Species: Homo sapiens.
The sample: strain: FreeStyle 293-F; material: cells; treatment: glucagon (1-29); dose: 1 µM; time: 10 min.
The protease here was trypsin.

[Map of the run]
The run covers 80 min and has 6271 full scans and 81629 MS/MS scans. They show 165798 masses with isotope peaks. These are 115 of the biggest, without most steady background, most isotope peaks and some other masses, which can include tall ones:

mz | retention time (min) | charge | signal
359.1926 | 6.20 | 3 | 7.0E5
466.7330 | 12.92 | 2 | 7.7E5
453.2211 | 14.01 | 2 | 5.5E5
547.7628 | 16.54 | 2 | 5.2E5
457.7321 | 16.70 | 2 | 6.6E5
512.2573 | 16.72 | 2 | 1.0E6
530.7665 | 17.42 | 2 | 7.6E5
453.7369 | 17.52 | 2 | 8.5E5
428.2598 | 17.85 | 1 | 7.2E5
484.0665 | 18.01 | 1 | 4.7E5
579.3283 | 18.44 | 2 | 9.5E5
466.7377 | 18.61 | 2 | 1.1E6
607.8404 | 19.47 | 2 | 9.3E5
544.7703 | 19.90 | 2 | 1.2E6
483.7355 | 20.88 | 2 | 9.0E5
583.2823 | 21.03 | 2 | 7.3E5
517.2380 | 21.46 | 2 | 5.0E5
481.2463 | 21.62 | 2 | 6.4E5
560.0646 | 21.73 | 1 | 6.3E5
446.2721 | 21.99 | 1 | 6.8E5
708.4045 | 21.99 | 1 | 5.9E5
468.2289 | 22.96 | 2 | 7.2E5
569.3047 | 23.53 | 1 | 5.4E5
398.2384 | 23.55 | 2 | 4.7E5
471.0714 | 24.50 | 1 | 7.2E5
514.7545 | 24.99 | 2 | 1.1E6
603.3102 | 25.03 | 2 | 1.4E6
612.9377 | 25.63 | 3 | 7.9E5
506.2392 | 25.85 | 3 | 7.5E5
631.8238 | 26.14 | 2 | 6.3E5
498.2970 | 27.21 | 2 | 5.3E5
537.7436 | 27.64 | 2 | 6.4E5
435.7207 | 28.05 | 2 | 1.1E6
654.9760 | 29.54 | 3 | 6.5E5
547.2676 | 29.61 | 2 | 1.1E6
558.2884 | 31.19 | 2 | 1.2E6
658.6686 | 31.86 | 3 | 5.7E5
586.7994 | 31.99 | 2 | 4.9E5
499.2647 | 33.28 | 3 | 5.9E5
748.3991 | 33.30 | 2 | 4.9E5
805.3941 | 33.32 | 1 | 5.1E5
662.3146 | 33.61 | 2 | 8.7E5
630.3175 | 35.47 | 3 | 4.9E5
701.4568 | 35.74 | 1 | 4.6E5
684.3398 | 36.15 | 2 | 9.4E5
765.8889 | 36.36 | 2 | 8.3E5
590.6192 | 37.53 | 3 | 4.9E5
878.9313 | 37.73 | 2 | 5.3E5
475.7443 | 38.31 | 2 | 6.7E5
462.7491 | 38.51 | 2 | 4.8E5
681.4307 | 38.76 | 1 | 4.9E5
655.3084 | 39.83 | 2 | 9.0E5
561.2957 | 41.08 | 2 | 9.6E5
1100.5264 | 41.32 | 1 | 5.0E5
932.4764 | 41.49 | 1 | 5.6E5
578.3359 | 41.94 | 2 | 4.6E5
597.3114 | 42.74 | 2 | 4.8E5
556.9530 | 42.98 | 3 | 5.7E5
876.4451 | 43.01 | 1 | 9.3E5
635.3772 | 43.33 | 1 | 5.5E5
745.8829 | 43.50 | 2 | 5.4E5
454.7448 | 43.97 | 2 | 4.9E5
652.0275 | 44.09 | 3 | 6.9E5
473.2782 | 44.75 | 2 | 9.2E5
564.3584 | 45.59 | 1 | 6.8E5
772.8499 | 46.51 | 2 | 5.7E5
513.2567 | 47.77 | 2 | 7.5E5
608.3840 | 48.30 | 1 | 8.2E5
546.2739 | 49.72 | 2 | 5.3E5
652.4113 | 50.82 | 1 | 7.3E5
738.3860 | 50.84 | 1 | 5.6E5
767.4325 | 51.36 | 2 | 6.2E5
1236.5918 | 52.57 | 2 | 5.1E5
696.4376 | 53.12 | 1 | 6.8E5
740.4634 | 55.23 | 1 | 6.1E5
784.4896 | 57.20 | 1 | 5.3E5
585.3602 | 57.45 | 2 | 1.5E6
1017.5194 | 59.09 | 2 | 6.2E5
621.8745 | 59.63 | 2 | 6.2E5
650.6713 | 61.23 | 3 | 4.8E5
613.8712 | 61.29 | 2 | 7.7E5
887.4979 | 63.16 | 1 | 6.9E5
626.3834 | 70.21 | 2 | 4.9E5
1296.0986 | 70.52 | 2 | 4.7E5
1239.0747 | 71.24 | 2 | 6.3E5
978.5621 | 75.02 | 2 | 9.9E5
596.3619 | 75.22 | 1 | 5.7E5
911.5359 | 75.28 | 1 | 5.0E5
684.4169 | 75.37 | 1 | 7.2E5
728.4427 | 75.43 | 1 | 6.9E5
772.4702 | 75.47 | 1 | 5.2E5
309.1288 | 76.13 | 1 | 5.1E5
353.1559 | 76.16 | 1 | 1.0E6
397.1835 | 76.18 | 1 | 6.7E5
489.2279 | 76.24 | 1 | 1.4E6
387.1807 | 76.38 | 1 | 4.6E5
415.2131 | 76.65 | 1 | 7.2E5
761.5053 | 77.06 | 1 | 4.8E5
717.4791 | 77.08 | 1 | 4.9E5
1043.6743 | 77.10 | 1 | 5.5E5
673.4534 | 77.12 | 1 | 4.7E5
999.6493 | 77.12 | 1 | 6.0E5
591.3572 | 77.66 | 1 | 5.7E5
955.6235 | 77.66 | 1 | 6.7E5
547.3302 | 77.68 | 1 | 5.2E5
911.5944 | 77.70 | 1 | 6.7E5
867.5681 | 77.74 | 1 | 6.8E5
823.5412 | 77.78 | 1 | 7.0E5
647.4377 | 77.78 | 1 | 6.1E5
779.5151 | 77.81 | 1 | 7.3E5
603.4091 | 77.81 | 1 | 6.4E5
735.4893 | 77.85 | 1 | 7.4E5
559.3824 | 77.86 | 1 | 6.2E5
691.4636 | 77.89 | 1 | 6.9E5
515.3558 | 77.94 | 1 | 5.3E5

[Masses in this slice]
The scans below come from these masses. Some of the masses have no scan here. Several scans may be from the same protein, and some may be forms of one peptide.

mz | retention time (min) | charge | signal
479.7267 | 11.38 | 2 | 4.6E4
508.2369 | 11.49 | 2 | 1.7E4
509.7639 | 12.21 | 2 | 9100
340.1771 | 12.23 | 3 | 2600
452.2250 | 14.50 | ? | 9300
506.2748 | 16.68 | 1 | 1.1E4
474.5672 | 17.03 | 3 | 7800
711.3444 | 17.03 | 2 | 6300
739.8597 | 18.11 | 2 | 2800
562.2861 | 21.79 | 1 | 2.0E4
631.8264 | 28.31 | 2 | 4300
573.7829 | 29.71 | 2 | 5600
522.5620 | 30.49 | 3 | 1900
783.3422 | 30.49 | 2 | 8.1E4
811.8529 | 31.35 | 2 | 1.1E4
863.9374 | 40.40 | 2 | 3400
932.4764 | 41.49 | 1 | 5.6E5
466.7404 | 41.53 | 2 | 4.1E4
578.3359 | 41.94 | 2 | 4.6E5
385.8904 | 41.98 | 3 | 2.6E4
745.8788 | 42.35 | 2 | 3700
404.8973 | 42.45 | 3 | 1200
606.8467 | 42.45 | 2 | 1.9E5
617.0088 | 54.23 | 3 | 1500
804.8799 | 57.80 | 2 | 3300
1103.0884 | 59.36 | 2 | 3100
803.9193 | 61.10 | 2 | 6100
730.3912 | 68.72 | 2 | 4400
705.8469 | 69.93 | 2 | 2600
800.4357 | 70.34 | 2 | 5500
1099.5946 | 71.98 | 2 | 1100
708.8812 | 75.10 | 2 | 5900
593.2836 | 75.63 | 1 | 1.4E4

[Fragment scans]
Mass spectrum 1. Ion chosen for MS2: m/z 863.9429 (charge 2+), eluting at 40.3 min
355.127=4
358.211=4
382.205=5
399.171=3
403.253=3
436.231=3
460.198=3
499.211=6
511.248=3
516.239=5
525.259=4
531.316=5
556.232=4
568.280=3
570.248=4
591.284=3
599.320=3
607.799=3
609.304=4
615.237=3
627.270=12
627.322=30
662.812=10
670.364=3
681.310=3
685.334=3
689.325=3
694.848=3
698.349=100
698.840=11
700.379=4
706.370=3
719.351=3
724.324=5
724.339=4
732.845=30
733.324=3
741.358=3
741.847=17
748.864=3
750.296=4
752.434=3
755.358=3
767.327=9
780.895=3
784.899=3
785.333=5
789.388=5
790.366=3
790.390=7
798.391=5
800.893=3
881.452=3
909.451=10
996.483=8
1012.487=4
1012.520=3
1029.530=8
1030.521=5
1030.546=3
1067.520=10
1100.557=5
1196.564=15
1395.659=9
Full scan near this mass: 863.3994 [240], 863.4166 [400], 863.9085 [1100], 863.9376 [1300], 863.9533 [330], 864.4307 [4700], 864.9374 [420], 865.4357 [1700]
Candidates, best first: {"RNQDLAPNSAEQASIL": "99%"}
From: Interleukin enhancer-binding factor 2 (ILF2, Q12905)
Peaks accounted for:
698.349,b6
732.845,b14-18^2
627.322,b5
741.847,b14^2
1196.564,b11
627.270,internal-PNSAEQ
909.451,b8
662.812,b12^2
1067.520,b10
1395.659,b13
1029.530,y10
996.483,b9
499.211,internal-PNSAE
1100.557,y11
531.316,y5
789.388,b15-18^2
798.391,b15^2
525.259,b10-18^2
1012.487,y10-17
609.304,b5-18
403.253,y4
670.364,a6
881.452,a8
689.325,b13-18^2

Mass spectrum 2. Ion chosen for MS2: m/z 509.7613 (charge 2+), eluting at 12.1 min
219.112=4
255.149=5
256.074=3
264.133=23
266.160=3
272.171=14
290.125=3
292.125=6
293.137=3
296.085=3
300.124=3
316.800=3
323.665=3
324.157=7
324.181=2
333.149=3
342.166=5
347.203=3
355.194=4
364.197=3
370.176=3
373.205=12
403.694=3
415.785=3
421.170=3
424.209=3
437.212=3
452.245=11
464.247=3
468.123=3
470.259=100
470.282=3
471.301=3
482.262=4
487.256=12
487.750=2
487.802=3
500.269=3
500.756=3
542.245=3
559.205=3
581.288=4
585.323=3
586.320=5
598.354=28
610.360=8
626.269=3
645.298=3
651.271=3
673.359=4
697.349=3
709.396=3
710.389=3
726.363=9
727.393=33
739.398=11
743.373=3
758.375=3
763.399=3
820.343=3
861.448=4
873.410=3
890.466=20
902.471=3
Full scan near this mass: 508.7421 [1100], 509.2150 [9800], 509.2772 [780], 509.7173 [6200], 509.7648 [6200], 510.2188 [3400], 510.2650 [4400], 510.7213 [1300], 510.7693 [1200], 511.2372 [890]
Candidates, best first: {"(+57.02)-AYEKPPEK": "85%", "something unlisted": "15%"}
From: Interleukin enhancer-binding factor 2 (ILF2, Q12905)
Peaks accounted for:
470.259,y4
727.393,y6
598.354,y5
264.133,a2
890.466,y7
373.205,y3
452.245,y4-18
292.125,b2
355.194,y3-18
500.756,p-18^2
709.396,y6-18
364.197,y6^2
743.373,b6
421.170,b3
323.665,b5^2

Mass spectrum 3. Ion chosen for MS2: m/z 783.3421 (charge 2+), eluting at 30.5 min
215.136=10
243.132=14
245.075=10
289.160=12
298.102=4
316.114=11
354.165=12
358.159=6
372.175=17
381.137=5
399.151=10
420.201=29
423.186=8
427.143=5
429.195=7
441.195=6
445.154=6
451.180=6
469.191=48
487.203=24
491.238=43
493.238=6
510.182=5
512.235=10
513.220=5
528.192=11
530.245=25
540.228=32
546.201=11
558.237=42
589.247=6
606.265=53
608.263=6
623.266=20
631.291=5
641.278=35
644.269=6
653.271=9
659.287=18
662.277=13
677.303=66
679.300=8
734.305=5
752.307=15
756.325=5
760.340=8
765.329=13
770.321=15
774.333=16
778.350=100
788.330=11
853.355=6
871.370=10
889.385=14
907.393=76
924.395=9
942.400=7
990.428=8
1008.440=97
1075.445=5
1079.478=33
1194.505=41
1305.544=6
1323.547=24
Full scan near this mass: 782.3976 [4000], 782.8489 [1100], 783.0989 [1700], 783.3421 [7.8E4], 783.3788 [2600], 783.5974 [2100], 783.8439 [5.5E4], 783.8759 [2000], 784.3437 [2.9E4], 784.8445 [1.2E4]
Candidates, best first: {"ELEDATETADAMNR": "99%"}
From: Myosin-9 (MYH9, P35579)
Peaks accounted for:
778.350,y7
1008.440,y9
907.393,y8
677.303,y6
606.265,y5
469.191,b4-18
491.238,y4
558.237,b5
1194.505,y11
641.278,b6-18
1079.478,y10
540.228,b5-18
420.201,y3
530.245,a5
1323.547,y12
487.203,b4
659.287,b6
372.175,b3
774.333,p-18^2
770.321,b7-18
889.385,b8
243.132,b2
662.277,y12^2
354.165,b3-18
289.160,y2
788.330,b7
316.114,internal-EDA
215.136,a2
871.370,b8-18
245.075,internal-ED
653.271,y12-18^2
990.428,y9-18
760.340,y7-18
429.195,internal-LEDA
942.400,b9-18
358.159,internal-LED
1305.544,y12-18
1075.445,b10
631.291,a6
298.102,internal-EDA-18

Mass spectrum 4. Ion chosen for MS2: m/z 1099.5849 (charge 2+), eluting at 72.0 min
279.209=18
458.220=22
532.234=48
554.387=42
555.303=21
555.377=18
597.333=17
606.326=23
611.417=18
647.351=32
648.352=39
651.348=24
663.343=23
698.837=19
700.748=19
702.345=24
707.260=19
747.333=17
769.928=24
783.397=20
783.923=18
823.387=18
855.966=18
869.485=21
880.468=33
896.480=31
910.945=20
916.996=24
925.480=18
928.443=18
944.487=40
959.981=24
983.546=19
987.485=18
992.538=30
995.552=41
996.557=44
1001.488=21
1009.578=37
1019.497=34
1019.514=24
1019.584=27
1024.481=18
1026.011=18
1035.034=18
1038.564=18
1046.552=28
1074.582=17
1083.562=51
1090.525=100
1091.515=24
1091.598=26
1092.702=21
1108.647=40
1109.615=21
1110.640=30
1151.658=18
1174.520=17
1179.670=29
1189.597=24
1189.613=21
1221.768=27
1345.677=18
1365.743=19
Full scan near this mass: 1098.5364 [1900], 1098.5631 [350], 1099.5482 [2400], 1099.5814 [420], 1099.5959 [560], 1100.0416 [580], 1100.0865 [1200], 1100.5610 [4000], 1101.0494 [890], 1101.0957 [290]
Candidates, best first: {"INNVIDNLIVAPGTFEVQIE": "75%", "something unlisted": "25%"}
From: Interleukin enhancer-binding factor 2 (ILF2, Q12905), if the peptide is right
Peaks accounted for:
1090.525,y10
1108.647,b10
1009.578,b9
1019.497,y9
896.480,b8
992.538,b9-17
1179.670,b11
1091.598,b10-17
651.348,b6-18
1189.613,y11
1001.488,y9-18
783.397,b7

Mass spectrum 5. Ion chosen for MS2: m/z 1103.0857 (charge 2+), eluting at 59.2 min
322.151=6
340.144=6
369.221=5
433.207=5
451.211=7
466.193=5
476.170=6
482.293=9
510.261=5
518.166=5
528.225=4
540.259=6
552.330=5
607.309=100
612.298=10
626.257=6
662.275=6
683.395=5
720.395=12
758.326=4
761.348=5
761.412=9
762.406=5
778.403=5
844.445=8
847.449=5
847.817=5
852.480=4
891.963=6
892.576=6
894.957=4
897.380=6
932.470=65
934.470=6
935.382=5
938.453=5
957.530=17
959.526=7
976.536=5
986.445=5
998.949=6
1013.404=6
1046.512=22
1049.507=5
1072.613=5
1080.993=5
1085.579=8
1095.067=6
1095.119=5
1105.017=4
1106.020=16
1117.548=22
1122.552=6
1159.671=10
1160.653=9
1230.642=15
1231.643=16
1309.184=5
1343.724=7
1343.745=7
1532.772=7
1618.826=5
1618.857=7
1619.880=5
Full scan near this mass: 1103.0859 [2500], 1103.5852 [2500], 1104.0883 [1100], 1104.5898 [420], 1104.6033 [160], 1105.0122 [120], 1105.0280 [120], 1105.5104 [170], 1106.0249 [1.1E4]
Candidates, best first: {"SLSVLSSSTIIANPDIPEAYK": "99%"}
From: Replication protein A 70 kDa DNA-binding subunit (RPA1, P27694)
Peaks accounted for:
607.309,y5
932.470,y8
1046.512,y9
1117.548,y10
957.530,b10-18
1231.643,y11+i
1230.642,y11
720.395,y6
1159.671,b12
761.412,b8
482.293,b5-18
844.445,b9-18
959.526,y18^2
1343.724,y12
1618.826,y15
510.261,y4
369.221,b4-18

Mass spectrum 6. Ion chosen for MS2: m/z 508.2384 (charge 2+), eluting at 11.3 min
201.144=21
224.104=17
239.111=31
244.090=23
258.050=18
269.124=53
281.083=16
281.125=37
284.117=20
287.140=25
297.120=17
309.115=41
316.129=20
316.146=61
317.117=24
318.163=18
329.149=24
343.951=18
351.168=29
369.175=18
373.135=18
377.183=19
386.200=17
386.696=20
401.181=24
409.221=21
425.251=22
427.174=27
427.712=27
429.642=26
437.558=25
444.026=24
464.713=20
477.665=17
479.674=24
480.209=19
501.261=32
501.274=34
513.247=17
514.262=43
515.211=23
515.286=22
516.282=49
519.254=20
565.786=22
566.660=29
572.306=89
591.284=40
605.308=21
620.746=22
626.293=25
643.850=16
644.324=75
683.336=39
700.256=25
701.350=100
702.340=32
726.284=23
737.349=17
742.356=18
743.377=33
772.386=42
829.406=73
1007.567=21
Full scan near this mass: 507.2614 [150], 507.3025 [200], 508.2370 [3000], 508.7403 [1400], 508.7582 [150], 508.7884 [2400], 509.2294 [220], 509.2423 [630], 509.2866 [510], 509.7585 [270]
Candidates, best first: {"ADGAEAK(+57.02)PAE": "55%", "ADGAEAKPAE(+57.02)": "35%"}
Localization is not certain.
From: Myosin-9 (MYH9, P35579)
Peaks accounted for, assuming the first:
701.350,y6
572.306,y5
829.406,y8
316.146,y3
772.386,y7
683.336,y6-18
501.261,y4
329.149,internal-GAEA
244.090,b3
515.211,b6
425.251,internal-AK(+57.02)PA
386.696,y7^2
373.135,internal-DGAE
297.120,b4-18

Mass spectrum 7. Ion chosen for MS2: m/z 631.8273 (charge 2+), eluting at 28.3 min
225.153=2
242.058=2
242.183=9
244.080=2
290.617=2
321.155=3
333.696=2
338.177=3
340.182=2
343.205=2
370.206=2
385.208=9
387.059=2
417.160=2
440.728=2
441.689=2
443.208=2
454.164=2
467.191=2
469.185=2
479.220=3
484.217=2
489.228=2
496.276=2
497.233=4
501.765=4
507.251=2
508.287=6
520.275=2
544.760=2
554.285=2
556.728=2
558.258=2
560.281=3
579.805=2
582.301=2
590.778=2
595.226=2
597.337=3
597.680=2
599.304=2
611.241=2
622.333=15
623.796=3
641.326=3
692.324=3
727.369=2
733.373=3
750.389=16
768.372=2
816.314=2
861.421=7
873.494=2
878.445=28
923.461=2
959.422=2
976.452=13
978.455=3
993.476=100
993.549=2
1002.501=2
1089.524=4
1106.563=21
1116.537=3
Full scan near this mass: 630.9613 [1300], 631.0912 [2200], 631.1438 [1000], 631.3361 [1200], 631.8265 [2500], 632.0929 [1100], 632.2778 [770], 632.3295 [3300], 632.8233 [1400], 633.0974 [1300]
Candidates, best first: unidentified

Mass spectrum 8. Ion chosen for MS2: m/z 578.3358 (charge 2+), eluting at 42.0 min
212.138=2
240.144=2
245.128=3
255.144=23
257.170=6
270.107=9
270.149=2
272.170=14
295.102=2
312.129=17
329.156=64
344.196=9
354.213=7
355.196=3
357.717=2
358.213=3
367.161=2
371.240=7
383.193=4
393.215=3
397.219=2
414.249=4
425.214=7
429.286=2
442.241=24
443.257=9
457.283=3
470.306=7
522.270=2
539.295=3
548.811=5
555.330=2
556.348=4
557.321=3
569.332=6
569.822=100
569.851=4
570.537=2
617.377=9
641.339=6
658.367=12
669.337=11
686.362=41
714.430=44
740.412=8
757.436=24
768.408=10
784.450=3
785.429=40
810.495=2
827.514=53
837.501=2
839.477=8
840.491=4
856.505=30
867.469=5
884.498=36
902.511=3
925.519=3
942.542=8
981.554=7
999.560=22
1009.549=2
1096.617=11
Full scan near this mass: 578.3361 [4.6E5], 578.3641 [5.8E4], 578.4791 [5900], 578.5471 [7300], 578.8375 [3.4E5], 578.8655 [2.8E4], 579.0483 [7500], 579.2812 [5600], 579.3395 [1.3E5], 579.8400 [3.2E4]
Candidates, best first: {"RGDLPFVVPR": "99%"}
From: Myosin-9 (MYH9, P35579)
Peaks accounted for:
569.822,p-17^2
329.156,b3
827.514,y7
714.430,y6
686.362,b6
785.429,b7
884.498,b8
856.505,a8
442.241,b4
757.436,a7
255.144,y2-17
999.560,y9
312.129,b3-17
272.170,y2
658.367,a6
669.337,b6-17
768.408,b7-17
617.377,y5
344.196,internal-PFV
942.542,y8
425.214,b4-17
470.306,y4
371.240,y3
981.554,b9
354.213,y3-17
569.332,p-18^2
867.469,b8-17
383.193,internal-GDLP
414.249,a4
358.213,internal-LPF
245.128,internal-PF
393.215,b7^2
457.283,internal-LPFV
539.295,b5
925.519,y8-17
357.717,y6^2
522.270,b5-17
270.149,b5^2
810.495,y7-17

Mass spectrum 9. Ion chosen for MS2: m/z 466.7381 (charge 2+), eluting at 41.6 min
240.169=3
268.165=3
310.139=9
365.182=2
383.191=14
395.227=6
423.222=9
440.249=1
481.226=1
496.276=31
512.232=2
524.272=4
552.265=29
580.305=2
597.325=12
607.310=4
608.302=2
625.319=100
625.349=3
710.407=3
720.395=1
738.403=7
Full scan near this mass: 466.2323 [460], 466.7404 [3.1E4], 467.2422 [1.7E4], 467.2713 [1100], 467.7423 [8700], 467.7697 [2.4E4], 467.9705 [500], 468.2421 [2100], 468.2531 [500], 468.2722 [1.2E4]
Candidates, best first: {"PDIPEAYK": "98%"}
From: Replication protein A 70 kDa DNA-binding subunit (RPA1, P27694)
Peaks accounted for:
552.265,b5
423.222,b4
395.227,a4
607.310,y5
524.272,a5
720.395,y6

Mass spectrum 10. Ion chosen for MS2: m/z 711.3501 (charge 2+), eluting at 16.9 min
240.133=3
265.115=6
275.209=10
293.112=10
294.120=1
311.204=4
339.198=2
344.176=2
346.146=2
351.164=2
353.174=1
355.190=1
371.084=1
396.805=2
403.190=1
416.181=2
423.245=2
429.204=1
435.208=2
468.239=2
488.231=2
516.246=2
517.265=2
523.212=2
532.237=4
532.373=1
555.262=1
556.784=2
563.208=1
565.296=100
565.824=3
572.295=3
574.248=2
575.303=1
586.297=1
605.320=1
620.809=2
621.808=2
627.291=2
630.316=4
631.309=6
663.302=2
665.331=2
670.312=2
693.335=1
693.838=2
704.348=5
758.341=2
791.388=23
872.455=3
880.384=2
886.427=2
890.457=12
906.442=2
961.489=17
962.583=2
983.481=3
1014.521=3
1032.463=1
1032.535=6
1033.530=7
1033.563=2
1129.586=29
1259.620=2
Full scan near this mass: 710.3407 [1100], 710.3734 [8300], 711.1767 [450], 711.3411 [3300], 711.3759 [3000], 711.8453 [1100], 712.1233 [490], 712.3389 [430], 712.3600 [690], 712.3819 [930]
Candidates, best first: {"YEPAAVSEQGDKK": "99%"}
From: Sodium/potassium-transporting ATPase subunit alpha-1 (ATP1A1, P05023)
Peaks accounted for:
565.296,y11^2
1129.586,y11
791.388,y7
961.489,y9
890.457,y8
293.112,b2
275.209,y2
1033.530,y10+i
631.309,b6
1032.535,y10
265.115,a2
704.348,y6
532.237,b5
240.133,internal-PAA
1014.521,y10-18
872.455,y8-18
556.784,y11-17^2
620.809,y12-18^2
1032.463,b10

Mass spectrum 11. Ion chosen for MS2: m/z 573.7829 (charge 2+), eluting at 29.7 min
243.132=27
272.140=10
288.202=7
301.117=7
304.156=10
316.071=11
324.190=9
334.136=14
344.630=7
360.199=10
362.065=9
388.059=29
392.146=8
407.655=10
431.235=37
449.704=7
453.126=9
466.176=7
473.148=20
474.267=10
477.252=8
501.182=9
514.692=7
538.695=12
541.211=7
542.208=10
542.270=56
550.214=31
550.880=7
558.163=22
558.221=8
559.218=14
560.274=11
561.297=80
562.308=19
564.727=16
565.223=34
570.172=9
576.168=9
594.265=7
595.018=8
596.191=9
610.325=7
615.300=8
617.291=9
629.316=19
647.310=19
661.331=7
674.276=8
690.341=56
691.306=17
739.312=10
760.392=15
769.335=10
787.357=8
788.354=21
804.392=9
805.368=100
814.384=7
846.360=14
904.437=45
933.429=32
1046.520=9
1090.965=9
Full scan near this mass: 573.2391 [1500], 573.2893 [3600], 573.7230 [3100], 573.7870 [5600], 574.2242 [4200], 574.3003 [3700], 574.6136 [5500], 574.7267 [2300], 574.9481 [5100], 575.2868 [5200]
Candidates, best first: {"ELVDESGEIR": "99%"}
From: Replication protein A 70 kDa DNA-binding subunit (RPA1, P27694)
Peaks accounted for:
805.368,y7
561.297,y5
690.341,y6
904.437,y8
243.132,b2
474.267,y4
324.190,b3-18
787.357,y7-18
288.202,y2

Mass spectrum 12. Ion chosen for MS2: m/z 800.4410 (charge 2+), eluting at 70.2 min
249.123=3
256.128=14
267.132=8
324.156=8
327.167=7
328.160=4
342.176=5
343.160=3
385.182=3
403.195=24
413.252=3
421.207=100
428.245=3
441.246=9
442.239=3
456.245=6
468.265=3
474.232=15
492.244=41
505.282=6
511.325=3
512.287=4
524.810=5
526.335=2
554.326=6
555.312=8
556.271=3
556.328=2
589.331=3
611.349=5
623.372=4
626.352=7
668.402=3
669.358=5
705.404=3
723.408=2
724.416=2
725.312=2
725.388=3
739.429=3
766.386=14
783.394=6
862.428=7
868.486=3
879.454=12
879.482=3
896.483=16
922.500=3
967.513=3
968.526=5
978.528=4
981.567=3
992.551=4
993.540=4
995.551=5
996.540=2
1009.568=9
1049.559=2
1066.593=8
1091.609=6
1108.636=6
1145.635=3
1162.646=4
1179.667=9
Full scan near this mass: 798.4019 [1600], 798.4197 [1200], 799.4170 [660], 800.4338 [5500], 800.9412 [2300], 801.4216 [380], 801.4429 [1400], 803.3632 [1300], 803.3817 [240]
Candidates, best first: {"INNVIDNLIVAPGTF": "99%"}
From: Interleukin enhancer-binding factor 2 (ILF2, Q12905)
Peaks accounted for:
421.207,y4
492.244,y5
403.195,y4-18
896.483,b8
474.232,y5-18
256.128,internal-PGT
766.386,b7-17
879.454,b8-17
1009.568,b9
1179.667,b11
441.246,b4
324.156,y3
267.132,y2
327.167,internal-APGT
783.394,b7
456.245,internal-IDNL
1091.609,b10-17
1108.636,b10
554.326,b5
669.358,b6
342.176,b3
992.551,b9-17
1162.646,b11-17
328.160,internal-NNV
413.252,a4
981.567,a9
249.123,y2-18
343.160,internal-IDN
868.486,a8
526.335,a5

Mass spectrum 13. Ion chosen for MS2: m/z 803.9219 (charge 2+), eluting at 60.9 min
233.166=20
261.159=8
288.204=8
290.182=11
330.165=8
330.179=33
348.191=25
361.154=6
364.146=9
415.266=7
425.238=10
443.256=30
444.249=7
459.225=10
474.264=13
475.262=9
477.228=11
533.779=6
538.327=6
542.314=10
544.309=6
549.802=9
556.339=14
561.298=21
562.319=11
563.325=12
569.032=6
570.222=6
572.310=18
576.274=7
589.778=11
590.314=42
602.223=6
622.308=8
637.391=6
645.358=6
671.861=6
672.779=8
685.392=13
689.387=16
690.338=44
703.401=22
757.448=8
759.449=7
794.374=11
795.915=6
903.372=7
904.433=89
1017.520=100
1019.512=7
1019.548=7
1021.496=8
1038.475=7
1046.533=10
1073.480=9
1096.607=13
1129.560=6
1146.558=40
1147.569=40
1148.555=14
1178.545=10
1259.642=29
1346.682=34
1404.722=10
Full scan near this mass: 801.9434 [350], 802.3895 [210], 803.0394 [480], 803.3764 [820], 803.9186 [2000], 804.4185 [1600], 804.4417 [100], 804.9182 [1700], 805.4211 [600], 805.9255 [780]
Against scan 11, the neutral mass is about 460.28 Da heavier. The peaks in common include scan 11's y2, y4, y5, y6 and y8. Shifted by that mass: that scan's b2 to 703.401 (b6 here).
Candidates, best first: {"LFSLELVDESGEIR": "99%"}
From: Replication protein A 70 kDa DNA-binding subunit (RPA1, P27694)
Peaks accounted for:
1017.520,y9
904.433,y8
690.338,y6
590.314,b5
1146.558,y10
1147.569,y10+i
1346.682,y12
330.179,b3-18
1259.642,y11
348.191,b3
703.401,b6
561.298,y5
233.166,a2
572.310,b5-18
474.264,y4
685.392,b6-18
562.319,a5
477.228,internal-FSLE
1046.533,b9
288.204,y2
330.165,internal-SLE
261.159,b2

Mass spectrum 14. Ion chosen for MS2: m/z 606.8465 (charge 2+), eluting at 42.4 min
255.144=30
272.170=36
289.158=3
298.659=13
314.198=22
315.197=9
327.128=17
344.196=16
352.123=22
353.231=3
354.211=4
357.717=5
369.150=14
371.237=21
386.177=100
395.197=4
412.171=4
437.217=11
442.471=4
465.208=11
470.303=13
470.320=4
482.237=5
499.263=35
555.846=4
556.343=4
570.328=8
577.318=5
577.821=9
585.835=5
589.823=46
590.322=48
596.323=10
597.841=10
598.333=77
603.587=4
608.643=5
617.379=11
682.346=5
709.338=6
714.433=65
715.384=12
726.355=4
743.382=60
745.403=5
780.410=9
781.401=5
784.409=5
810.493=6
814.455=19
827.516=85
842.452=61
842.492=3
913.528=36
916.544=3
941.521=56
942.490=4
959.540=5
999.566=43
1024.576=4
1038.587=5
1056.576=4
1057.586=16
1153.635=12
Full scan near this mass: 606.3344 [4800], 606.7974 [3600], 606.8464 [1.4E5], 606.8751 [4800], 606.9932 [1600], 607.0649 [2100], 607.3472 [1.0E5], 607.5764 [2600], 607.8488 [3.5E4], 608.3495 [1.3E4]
Against scan 8, the neutral mass is about 57.02 Da heavier. Recurring here: scan 8's y2, y3, y4, y5, y6, y6^2, y7 and y9. Shifted by that mass, divided by the ion's charge: scan 8's b3 to 386.177, b4 to 499.263, b5 to 596.323, b5^2 to 298.659, b6 to 743.382.
Candidates, best first: {"(+57.02)-RGDLPFVVPR": "90%"}
From: Myosin-9 (MYH9, P35579)
Peaks accounted for:
386.177,b3
827.516,y7
598.333,p-17^2
714.433,y6
842.452,b7
743.382,b6
941.521,b8
999.566,y9
272.170,y2
913.528,a8
499.263,b4
255.144,y2-17
371.237,y3
814.455,a7
344.196,internal-PFV
369.150,b3-17
298.659,b5^2
470.303,y4
715.384,a6
617.379,y5
597.841,p-18^2
596.323,b5
810.493,y7-17
482.237,b4-17
1038.587,b9
357.717,y6^2
726.355,b6-17
354.211,y3-17
353.231,y3-18

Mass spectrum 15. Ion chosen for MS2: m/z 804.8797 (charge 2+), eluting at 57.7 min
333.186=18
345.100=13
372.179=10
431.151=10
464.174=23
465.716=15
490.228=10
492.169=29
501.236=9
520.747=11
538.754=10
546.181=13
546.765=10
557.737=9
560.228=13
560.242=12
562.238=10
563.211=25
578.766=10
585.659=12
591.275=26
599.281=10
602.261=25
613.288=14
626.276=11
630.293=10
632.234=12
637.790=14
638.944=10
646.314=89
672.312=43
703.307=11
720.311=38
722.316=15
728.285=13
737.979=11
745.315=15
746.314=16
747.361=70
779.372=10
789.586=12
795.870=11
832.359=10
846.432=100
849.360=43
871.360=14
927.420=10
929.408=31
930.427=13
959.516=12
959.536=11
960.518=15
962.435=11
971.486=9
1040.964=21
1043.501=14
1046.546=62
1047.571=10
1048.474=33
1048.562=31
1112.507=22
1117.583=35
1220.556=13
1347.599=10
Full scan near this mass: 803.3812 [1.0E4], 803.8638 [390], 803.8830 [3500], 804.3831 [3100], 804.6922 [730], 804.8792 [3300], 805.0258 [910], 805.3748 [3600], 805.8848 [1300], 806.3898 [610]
Candidates, best first: {"DDNFASIVTGVEEGR": "99%"}
From: Sodium/potassium-transporting ATPase subunit alpha-1 (ATP1A1, P05023) (or a close relative)
Peaks accounted for:
846.432,y8
646.314,y6
747.361,y7
1046.546,y10
1117.583,y11
492.169,b4
563.211,b5
464.174,a4
745.315,b7-18
345.100,b3
546.181,b5-17
632.234,b6-18
959.516,y9
795.870,p-18^2
490.228,y4

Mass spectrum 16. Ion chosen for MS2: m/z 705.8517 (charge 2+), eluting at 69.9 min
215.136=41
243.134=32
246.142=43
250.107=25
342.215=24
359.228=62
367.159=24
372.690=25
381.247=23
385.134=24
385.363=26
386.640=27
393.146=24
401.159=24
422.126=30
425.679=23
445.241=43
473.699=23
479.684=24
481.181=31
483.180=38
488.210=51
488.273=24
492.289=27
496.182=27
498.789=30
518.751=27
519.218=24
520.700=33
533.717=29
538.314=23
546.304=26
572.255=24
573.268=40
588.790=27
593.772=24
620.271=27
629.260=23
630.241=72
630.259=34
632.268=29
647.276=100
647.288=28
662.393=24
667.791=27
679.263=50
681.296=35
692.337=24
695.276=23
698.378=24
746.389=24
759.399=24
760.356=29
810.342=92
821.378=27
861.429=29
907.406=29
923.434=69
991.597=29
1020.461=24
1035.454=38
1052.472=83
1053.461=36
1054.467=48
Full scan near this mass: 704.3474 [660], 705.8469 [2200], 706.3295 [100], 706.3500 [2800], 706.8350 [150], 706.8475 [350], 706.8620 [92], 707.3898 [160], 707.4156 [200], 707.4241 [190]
Candidates, best first: {"DAFQNAYLELGGL": "80%", "something unlisted": "20%"}
From: Sodium/potassium-transporting ATPase subunit alpha-1 (ATP1A1, P05023), if the peptide is right
Peaks accounted for:
647.276,b6
810.342,b7
1052.472,b9
923.434,b8
359.228,y4
246.142,y3
1035.454,b9-17
630.259,b6-17
488.273,y5
629.260,b6-18

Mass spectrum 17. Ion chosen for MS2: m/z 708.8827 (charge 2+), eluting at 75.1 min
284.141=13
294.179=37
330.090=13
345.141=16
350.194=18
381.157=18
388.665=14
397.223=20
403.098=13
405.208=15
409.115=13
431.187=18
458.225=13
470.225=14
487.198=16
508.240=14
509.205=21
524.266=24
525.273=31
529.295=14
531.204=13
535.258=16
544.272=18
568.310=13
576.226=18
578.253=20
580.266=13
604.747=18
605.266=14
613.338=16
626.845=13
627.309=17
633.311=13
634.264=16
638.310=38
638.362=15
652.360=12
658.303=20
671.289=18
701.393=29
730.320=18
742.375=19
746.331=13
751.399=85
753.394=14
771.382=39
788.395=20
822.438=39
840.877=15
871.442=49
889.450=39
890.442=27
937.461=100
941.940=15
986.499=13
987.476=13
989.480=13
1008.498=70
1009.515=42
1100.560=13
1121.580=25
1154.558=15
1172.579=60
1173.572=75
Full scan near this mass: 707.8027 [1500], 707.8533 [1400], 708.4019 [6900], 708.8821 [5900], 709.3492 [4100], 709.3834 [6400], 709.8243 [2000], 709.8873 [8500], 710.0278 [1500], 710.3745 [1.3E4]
Candidates, best first: {"FPGFEPLTPWIL": "60%", "something unlisted": "40%"}
From: Interleukin enhancer-binding factor 2 (ILF2, Q12905), if the peptide is right
Peaks accounted for:
1173.572,b10+i
1172.579,b10
871.442,b8-18
889.450,b8
578.253,b5
788.395,b7
1154.558,b10-18
986.499,b9
284.141,b3-18

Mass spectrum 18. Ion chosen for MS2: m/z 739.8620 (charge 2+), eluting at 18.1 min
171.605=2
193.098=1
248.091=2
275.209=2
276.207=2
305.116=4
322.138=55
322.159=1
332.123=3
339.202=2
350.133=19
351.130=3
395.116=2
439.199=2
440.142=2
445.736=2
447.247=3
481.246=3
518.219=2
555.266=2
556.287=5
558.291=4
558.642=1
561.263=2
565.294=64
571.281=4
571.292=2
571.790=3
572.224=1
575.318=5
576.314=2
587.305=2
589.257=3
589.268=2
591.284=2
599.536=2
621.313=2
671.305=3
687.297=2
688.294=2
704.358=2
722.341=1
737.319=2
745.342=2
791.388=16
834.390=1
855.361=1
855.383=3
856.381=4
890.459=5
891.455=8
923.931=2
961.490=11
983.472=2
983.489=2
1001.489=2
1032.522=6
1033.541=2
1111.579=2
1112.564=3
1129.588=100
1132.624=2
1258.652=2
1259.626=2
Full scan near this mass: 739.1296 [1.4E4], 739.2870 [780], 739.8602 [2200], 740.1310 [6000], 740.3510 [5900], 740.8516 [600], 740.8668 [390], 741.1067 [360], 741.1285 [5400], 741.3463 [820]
Relative to scan 10, the neutral mass is about 57.02 Da heavier. The peaks in common include that scan's y2, y6, y7, y8, y9, y10, y11 and y11^2. Moved by the same mass: scan 10's b2 to 350.133, b5 to 589.257.
Candidates, best first: {"(+57.02)-YEPAAVSEQGDKK": "55%", "YE(+57.02)PAAVSEQGDKK": "25%", "something unlisted": "20%"}
Localization is not certain.
From: Sodium/potassium-transporting ATPase subunit alpha-1 (ATP1A1, P05023), if the peptide is right
Peaks accounted for, assuming the first:
1129.588,y11
565.294,y11^2
322.138,a2
350.133,b2
791.388,y7
961.490,y9
1032.522,y10
890.459,y8
575.318,y5
556.287,y11-18^2
558.291,y5-17
332.123,b2-18
481.246,y9^2
1112.564,y11-17
589.257,b5
621.313,y12-17^2
339.202,internal-PAAV
275.209,y2
518.219,b4
1111.579,y11-18
445.736,y8^2
704.358,y6
561.263,a5
1258.652,y12
193.098,a1

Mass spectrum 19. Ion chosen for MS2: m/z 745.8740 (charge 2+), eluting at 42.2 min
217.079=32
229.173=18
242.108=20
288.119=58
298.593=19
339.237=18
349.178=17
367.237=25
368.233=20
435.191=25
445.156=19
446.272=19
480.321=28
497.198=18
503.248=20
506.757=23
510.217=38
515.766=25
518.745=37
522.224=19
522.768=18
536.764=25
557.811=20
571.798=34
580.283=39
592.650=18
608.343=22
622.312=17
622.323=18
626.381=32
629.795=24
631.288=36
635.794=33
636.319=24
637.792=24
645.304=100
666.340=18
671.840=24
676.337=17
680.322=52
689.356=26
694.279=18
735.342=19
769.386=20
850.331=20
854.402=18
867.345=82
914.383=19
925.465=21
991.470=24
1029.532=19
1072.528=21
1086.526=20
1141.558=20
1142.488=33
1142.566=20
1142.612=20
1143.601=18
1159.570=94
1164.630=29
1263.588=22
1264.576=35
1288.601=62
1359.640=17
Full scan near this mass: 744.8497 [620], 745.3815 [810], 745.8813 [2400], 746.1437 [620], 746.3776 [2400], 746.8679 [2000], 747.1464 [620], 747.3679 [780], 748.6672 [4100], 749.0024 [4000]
Candidates, best first: {"VKPAPDETSFSEAL": "99%"}
From: Interleukin enhancer-binding factor 2 (ILF2, Q12905)
Peaks accounted for:
1159.570,b11
1288.601,b12
288.119,internal-SEA
680.322,b13^2
580.283,b11^2
510.217,internal-PAPDE
635.794,b12-18^2
536.764,b10^2
608.343,b6
1263.588,y12
925.465,b9
1072.528,b10
1142.566,b11-18+i
1141.558,b11-18
1359.640,b13

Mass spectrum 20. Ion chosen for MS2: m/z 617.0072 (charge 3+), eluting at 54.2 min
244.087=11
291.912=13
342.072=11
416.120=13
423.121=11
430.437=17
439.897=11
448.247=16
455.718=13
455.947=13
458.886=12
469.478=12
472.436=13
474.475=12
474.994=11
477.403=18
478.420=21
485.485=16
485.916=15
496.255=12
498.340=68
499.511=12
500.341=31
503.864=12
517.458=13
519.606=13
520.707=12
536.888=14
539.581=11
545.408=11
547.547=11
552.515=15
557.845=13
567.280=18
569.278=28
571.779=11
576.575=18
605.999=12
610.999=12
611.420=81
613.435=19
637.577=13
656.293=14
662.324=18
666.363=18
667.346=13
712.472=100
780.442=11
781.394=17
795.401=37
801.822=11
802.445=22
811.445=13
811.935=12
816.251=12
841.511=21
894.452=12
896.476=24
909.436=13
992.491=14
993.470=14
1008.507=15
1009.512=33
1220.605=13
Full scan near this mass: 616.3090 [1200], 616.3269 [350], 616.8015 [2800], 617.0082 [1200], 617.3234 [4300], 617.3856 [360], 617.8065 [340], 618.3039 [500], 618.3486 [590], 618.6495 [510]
Candidates, best first: {"DLPRPSEVNETILRPL": "90%"}
From: Cell division cycle 5-like protein (CDC5L, Q99459)
Peaks accounted for:
712.472,y6
611.420,y5
498.340,y4
795.401,b7
569.278,b10^2
802.445,y14-17^2
841.511,y7
666.363,b6
1008.507,b9
667.346,b12-18^2
1220.605,b11-18
894.452,b8
496.255,b9-17^2
610.999,p-18^3

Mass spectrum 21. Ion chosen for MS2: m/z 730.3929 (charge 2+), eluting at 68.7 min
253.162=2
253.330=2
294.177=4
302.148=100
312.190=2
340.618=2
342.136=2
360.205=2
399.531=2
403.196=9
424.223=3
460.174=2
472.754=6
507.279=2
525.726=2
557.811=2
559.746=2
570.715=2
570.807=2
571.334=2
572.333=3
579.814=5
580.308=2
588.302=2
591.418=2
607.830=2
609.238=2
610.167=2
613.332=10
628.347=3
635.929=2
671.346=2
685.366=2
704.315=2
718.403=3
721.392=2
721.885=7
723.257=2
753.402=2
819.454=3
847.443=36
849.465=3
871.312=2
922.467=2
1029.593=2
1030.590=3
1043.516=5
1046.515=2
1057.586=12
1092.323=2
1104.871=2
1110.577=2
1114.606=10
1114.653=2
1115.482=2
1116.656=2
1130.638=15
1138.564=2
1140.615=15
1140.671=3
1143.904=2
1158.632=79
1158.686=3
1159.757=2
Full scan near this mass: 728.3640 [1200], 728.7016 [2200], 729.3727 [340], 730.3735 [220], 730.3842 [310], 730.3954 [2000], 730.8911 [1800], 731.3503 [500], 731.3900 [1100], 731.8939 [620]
Candidates, best first: {"IRFPGFEPLTPW": "99%"}
From: Interleukin enhancer-binding factor 2 (ILF2, Q12905)
Peaks accounted for:
302.148,y2
1158.632,b10
847.443,b7
1130.638,a10
1140.615,b10-18
1057.586,b9
613.332,y5
403.196,y3
721.885,p-17^2
472.754,b8^2
579.814,b10^2
1043.516,y9
819.454,a7
718.403,b6
628.347,b11^2
424.223,b7^2
253.162,b2-17
571.334,b5
570.807,b10-18^2
312.190,internal-PLT
721.392,p-18^2

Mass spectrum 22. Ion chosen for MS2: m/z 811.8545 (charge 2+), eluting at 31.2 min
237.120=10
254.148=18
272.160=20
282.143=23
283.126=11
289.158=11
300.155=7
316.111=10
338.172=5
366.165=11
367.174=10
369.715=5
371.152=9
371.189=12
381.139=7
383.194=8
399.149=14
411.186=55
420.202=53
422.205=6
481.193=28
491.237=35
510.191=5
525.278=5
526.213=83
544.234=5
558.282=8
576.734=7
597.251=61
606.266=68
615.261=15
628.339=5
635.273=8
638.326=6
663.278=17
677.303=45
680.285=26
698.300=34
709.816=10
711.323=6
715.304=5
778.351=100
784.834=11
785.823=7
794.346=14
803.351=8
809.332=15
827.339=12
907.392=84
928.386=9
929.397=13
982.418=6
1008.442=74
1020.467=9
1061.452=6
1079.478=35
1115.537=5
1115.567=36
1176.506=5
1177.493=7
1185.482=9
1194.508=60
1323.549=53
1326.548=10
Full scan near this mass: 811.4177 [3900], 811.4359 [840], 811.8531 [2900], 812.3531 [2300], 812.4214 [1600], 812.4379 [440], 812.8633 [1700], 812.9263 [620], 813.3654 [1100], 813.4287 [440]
Candidates, best first: {"E(+57.02)LEDATETADAMNR": "30%", "(+57.02)-ELEDATETADAMNR": "30%", "something unlisted": "40%"}
Localization is not certain.
From: Myosin-9 (MYH9, P35579), if the peptide is right
Peaks accounted for, assuming the first:
778.351,y7
907.392,y8
526.213,b4-18
1008.442,y9
606.266,y5
597.251,b5-18
1194.508,y11
411.186,b3-18
420.202,y3
1323.549,y12
677.303,y6
491.237,y4
1079.478,y10
698.300,b6-18
282.143,b2-18
272.160,a2
615.261,b5
827.339,b7-18
289.158,y2
316.111,internal-EDA
709.816,y13-18^2
928.386,b8-18
1185.482,b11-18
300.155,b2

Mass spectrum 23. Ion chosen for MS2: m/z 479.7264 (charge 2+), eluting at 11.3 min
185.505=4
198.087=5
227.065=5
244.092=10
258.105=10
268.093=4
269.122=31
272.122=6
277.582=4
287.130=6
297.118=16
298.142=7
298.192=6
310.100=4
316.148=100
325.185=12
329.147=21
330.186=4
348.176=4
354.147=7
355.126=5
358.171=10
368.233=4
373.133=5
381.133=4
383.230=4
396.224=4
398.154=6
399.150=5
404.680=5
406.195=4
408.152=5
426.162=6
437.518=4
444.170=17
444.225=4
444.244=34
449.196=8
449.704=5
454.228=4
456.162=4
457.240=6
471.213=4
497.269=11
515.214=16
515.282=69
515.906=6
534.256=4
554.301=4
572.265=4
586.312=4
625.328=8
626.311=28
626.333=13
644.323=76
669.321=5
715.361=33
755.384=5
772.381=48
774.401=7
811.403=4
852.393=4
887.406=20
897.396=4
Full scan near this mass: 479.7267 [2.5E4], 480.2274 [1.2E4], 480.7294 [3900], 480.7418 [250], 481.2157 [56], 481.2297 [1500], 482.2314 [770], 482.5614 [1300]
Candidates, best first: {"ADGAEAKPAE": "99%"}
From: Myosin-9 (MYH9, P35579)
Peaks accounted for:
316.148,y3
644.323,y6
515.282,y5
772.381,y8
444.244,y4
715.361,y7
626.311,y6-18
329.147,internal-GAEA
887.406,y9
444.170,b5
515.214,b6
297.118,b4-18
497.269,y5-18
258.105,internal-GAE
244.092,b3
298.142,y3-18
426.162,b5-18
272.122,internal-AEA
373.133,internal-DGAE
471.213,p-17^2
406.195,b9^2

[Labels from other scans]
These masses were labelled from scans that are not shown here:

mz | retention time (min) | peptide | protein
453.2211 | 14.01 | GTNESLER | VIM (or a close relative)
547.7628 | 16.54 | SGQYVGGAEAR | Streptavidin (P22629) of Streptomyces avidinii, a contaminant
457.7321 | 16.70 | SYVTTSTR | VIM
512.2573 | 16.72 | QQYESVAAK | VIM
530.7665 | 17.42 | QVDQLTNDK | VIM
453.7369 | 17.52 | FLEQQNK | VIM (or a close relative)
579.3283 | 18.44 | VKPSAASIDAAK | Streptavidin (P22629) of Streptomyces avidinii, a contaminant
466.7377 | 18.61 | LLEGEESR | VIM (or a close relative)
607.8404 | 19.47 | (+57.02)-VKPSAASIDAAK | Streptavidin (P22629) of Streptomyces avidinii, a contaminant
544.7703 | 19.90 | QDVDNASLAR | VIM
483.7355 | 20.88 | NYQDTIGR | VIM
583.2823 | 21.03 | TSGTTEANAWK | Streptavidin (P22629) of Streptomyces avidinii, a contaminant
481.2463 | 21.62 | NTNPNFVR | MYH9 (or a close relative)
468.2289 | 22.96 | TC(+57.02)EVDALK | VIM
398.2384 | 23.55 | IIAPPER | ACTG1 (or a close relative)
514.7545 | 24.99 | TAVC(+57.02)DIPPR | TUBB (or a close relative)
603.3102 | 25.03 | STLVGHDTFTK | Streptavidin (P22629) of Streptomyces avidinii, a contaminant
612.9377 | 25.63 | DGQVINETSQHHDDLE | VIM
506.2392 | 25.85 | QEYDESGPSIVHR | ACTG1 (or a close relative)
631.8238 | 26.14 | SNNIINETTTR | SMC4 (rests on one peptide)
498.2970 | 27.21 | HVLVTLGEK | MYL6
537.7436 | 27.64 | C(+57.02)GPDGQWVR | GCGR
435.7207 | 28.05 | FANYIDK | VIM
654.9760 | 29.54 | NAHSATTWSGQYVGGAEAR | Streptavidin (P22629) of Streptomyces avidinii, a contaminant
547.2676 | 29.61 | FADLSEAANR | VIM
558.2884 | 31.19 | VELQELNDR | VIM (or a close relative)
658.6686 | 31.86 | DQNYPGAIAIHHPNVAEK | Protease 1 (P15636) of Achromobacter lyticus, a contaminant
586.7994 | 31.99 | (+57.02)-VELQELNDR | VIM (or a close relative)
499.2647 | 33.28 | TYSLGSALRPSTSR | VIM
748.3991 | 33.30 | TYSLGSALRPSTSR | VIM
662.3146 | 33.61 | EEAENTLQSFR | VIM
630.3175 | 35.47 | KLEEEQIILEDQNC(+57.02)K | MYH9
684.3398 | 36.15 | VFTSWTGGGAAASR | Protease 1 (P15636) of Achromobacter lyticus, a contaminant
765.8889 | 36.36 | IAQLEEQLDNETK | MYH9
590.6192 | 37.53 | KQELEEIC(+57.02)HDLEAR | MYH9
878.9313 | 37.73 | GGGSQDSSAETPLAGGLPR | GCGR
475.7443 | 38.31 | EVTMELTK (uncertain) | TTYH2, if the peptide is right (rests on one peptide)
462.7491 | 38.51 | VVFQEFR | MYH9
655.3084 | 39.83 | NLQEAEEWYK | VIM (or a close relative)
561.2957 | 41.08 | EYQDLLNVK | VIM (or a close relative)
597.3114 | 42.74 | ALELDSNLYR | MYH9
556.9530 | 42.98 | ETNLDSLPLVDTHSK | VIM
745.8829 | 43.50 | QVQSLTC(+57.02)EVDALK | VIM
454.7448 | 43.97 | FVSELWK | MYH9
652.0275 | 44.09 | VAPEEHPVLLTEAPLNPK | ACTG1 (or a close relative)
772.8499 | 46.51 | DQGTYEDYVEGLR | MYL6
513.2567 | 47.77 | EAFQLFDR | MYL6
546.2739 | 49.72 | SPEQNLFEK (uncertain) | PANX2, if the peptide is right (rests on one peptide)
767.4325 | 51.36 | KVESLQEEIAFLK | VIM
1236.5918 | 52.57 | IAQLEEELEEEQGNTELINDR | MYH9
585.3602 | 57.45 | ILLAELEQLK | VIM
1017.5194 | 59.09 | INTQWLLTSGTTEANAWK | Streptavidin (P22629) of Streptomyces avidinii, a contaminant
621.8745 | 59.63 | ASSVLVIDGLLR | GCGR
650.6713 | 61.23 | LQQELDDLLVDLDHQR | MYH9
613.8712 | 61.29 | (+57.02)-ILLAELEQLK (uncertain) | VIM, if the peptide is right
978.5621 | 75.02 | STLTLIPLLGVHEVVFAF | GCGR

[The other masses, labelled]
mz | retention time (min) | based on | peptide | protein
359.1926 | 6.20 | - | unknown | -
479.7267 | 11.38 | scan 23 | ADGAEAKPAE | MYH9
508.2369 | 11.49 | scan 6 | ADGAEAK(+57.02)PAE (site uncertain) | MYH9
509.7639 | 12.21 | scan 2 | (+57.02)-AYEKPPEK | ILF2
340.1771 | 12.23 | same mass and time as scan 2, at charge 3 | (+57.02)-AYEKPPEK | ILF2
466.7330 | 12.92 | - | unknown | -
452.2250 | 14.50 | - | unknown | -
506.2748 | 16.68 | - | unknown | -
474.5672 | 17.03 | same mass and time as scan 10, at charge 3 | YEPAAVSEQGDKK | ATP1A1
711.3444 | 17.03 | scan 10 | YEPAAVSEQGDKK | ATP1A1
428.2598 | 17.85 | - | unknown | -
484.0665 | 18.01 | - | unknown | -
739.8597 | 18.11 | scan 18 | (+57.02)-YEPAAVSEQGDKK (uncertain) | ATP1A1, if the peptide is right
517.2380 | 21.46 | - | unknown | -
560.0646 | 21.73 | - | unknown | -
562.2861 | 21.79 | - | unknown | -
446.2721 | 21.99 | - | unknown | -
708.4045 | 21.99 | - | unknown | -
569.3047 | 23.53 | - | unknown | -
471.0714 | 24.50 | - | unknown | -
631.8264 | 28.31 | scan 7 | unknown | -
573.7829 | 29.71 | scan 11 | ELVDESGEIR | RPA1
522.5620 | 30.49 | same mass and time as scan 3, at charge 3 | ELEDATETADAMNR | MYH9
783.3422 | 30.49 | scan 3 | ELEDATETADAMNR | MYH9
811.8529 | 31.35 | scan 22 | E(+57.02)LEDATETADAMNR (only a guess) | MYH9, if the peptide is right
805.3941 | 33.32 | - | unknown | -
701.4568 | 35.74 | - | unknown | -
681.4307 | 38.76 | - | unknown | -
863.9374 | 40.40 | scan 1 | RNQDLAPNSAEQASIL | ILF2
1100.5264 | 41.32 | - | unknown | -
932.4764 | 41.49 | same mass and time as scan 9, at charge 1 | PDIPEAYK | RPA1
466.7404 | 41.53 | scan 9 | PDIPEAYK | RPA1
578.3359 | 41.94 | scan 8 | RGDLPFVVPR | MYH9
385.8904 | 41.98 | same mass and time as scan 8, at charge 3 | RGDLPFVVPR | MYH9
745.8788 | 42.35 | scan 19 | VKPAPDETSFSEAL | ILF2
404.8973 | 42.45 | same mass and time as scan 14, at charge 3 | (+57.02)-RGDLPFVVPR | MYH9
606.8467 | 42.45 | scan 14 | (+57.02)-RGDLPFVVPR | MYH9
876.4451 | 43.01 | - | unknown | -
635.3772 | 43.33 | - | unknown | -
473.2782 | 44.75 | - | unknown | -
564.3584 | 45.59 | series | probably a PEG-type polymer or detergent, in a series with steps of C2H4O | -
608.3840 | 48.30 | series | probably a PEG-type polymer or detergent, in a series with steps of C2H4O | -
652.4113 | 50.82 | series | probably a PEG-type polymer or detergent, in a series with steps of C2H4O | -
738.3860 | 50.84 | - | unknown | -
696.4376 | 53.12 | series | probably a PEG-type polymer or detergent, in a series with steps of C2H4O | -
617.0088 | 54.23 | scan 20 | DLPRPSEVNETILRPL | CDC5L
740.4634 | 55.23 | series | probably a PEG-type polymer or detergent, in a series with steps of C2H4O | -
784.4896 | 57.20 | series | probably a PEG-type polymer or detergent, in a series with steps of C2H4O | -
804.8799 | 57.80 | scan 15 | DDNFASIVTGVEEGR | ATP1A1 (or a close relative)
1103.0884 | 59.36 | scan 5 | SLSVLSSSTIIANPDIPEAYK | RPA1
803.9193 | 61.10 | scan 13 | LFSLELVDESGEIR | RPA1
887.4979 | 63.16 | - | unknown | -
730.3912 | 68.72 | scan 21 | IRFPGFEPLTPW | ILF2
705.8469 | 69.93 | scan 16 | DAFQNAYLELGGL (uncertain) | ATP1A1, if the peptide is right
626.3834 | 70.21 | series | probably a PEG-type polymer or detergent, in a series with steps of C2H4O | -
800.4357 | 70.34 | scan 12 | INNVIDNLIVAPGTF | ILF2
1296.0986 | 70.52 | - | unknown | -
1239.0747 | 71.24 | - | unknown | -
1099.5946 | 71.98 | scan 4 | INNVIDNLIVAPGTFEVQIE (uncertain) | ILF2, if the peptide is right
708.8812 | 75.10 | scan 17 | FPGFEPLTPWIL (uncertain) | ILF2, if the peptide is right
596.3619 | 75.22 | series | probably a PEG-type polymer or detergent, in a series with steps of C2H4O | -
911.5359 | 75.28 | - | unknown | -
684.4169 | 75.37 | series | probably a PEG-type polymer or detergent, in a series with steps of C2H4O | -
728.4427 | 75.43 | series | probably a PEG-type polymer or detergent, in a series with steps of C2H4O | -
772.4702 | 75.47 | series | probably a PEG-type polymer or detergent, in a series with steps of C2H4O | -
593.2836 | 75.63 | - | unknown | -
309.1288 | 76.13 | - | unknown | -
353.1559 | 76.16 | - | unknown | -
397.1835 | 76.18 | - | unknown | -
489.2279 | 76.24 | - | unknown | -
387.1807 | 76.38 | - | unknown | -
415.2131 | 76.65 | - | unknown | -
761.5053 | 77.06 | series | probably a PEG-type polymer or detergent, in a series with steps of C2H4O | -
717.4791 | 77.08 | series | probably a PEG-type polymer or detergent, in a series with steps of C2H4O | -
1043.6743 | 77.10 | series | probably a PEG-type polymer or detergent, in a series with steps of C2H4O | -
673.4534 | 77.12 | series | probably a PEG-type polymer or detergent, in a series with steps of C2H4O | -
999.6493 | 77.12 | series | probably a PEG-type polymer or detergent, in a series with steps of C2H4O | -
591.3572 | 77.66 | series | probably a PEG-type polymer or detergent, in a series with steps of C2H4O | -
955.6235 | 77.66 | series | probably a PEG-type polymer or detergent, in a series with steps of C2H4O | -
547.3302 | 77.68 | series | probably a PEG-type polymer or detergent, in a series with steps of C2H4O | -
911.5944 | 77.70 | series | probably a PEG-type polymer or detergent, in a series with steps of C2H4O | -
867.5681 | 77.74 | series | probably a PEG-type polymer or detergent, in a series with steps of C2H4O | -
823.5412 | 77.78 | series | probably a PEG-type polymer or detergent, in a series with steps of C2H4O | -
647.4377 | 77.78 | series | probably a PEG-type polymer or detergent, in a series with steps of C2H4O | -
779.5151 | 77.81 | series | probably a PEG-type polymer or detergent, in a series with steps of C2H4O | -
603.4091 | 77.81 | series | probably a PEG-type polymer or detergent, in a series with steps of C2H4O | -
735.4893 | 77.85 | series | probably a PEG-type polymer or detergent, in a series with steps of C2H4O | -
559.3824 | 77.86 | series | probably a PEG-type polymer or detergent, in a series with steps of C2H4O | -
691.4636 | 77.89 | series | probably a PEG-type polymer or detergent, in a series with steps of C2H4O | -
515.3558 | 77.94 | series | probably a PEG-type polymer or detergent, in a series with steps of C2H4O | -

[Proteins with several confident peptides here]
- Scans 1, 2, 12, 19 and 21: 5 peptides of Interleukin enhancer-binding factor 2 (ILF2, Q12905). These scans cover residues 44-57, 60-75, 81-95, 232-243 and 357-364 of its 390 residues. Scans 4 and 17 may belong here too.
- Scans 3, 6, 8, 14 and 23: 3 peptides of Myosin-9 (MYH9, P35579). These scans cover residues 1899-1912, 1923-1932 and 1951-1960 of its 1960 residues. Scan 22 may belong here too.
- Scans 5, 9, 11 and 13: 4 peptides of Replication protein A 70 kDa DNA-binding subunit (RPA1, P27694). These scans cover residues 221-234 and 390-410 of its 616 residues.
- Scans 10 and 15: 2 peptides of Sodium/potassium-transporting ATPase subunit alpha-1 (ATP1A1, P05023). These scans cover residues 10-22 and 752-766 of its 1023 residues. 1 of the peptides could also come from a close relative. Scans 16 and 18 may belong here too.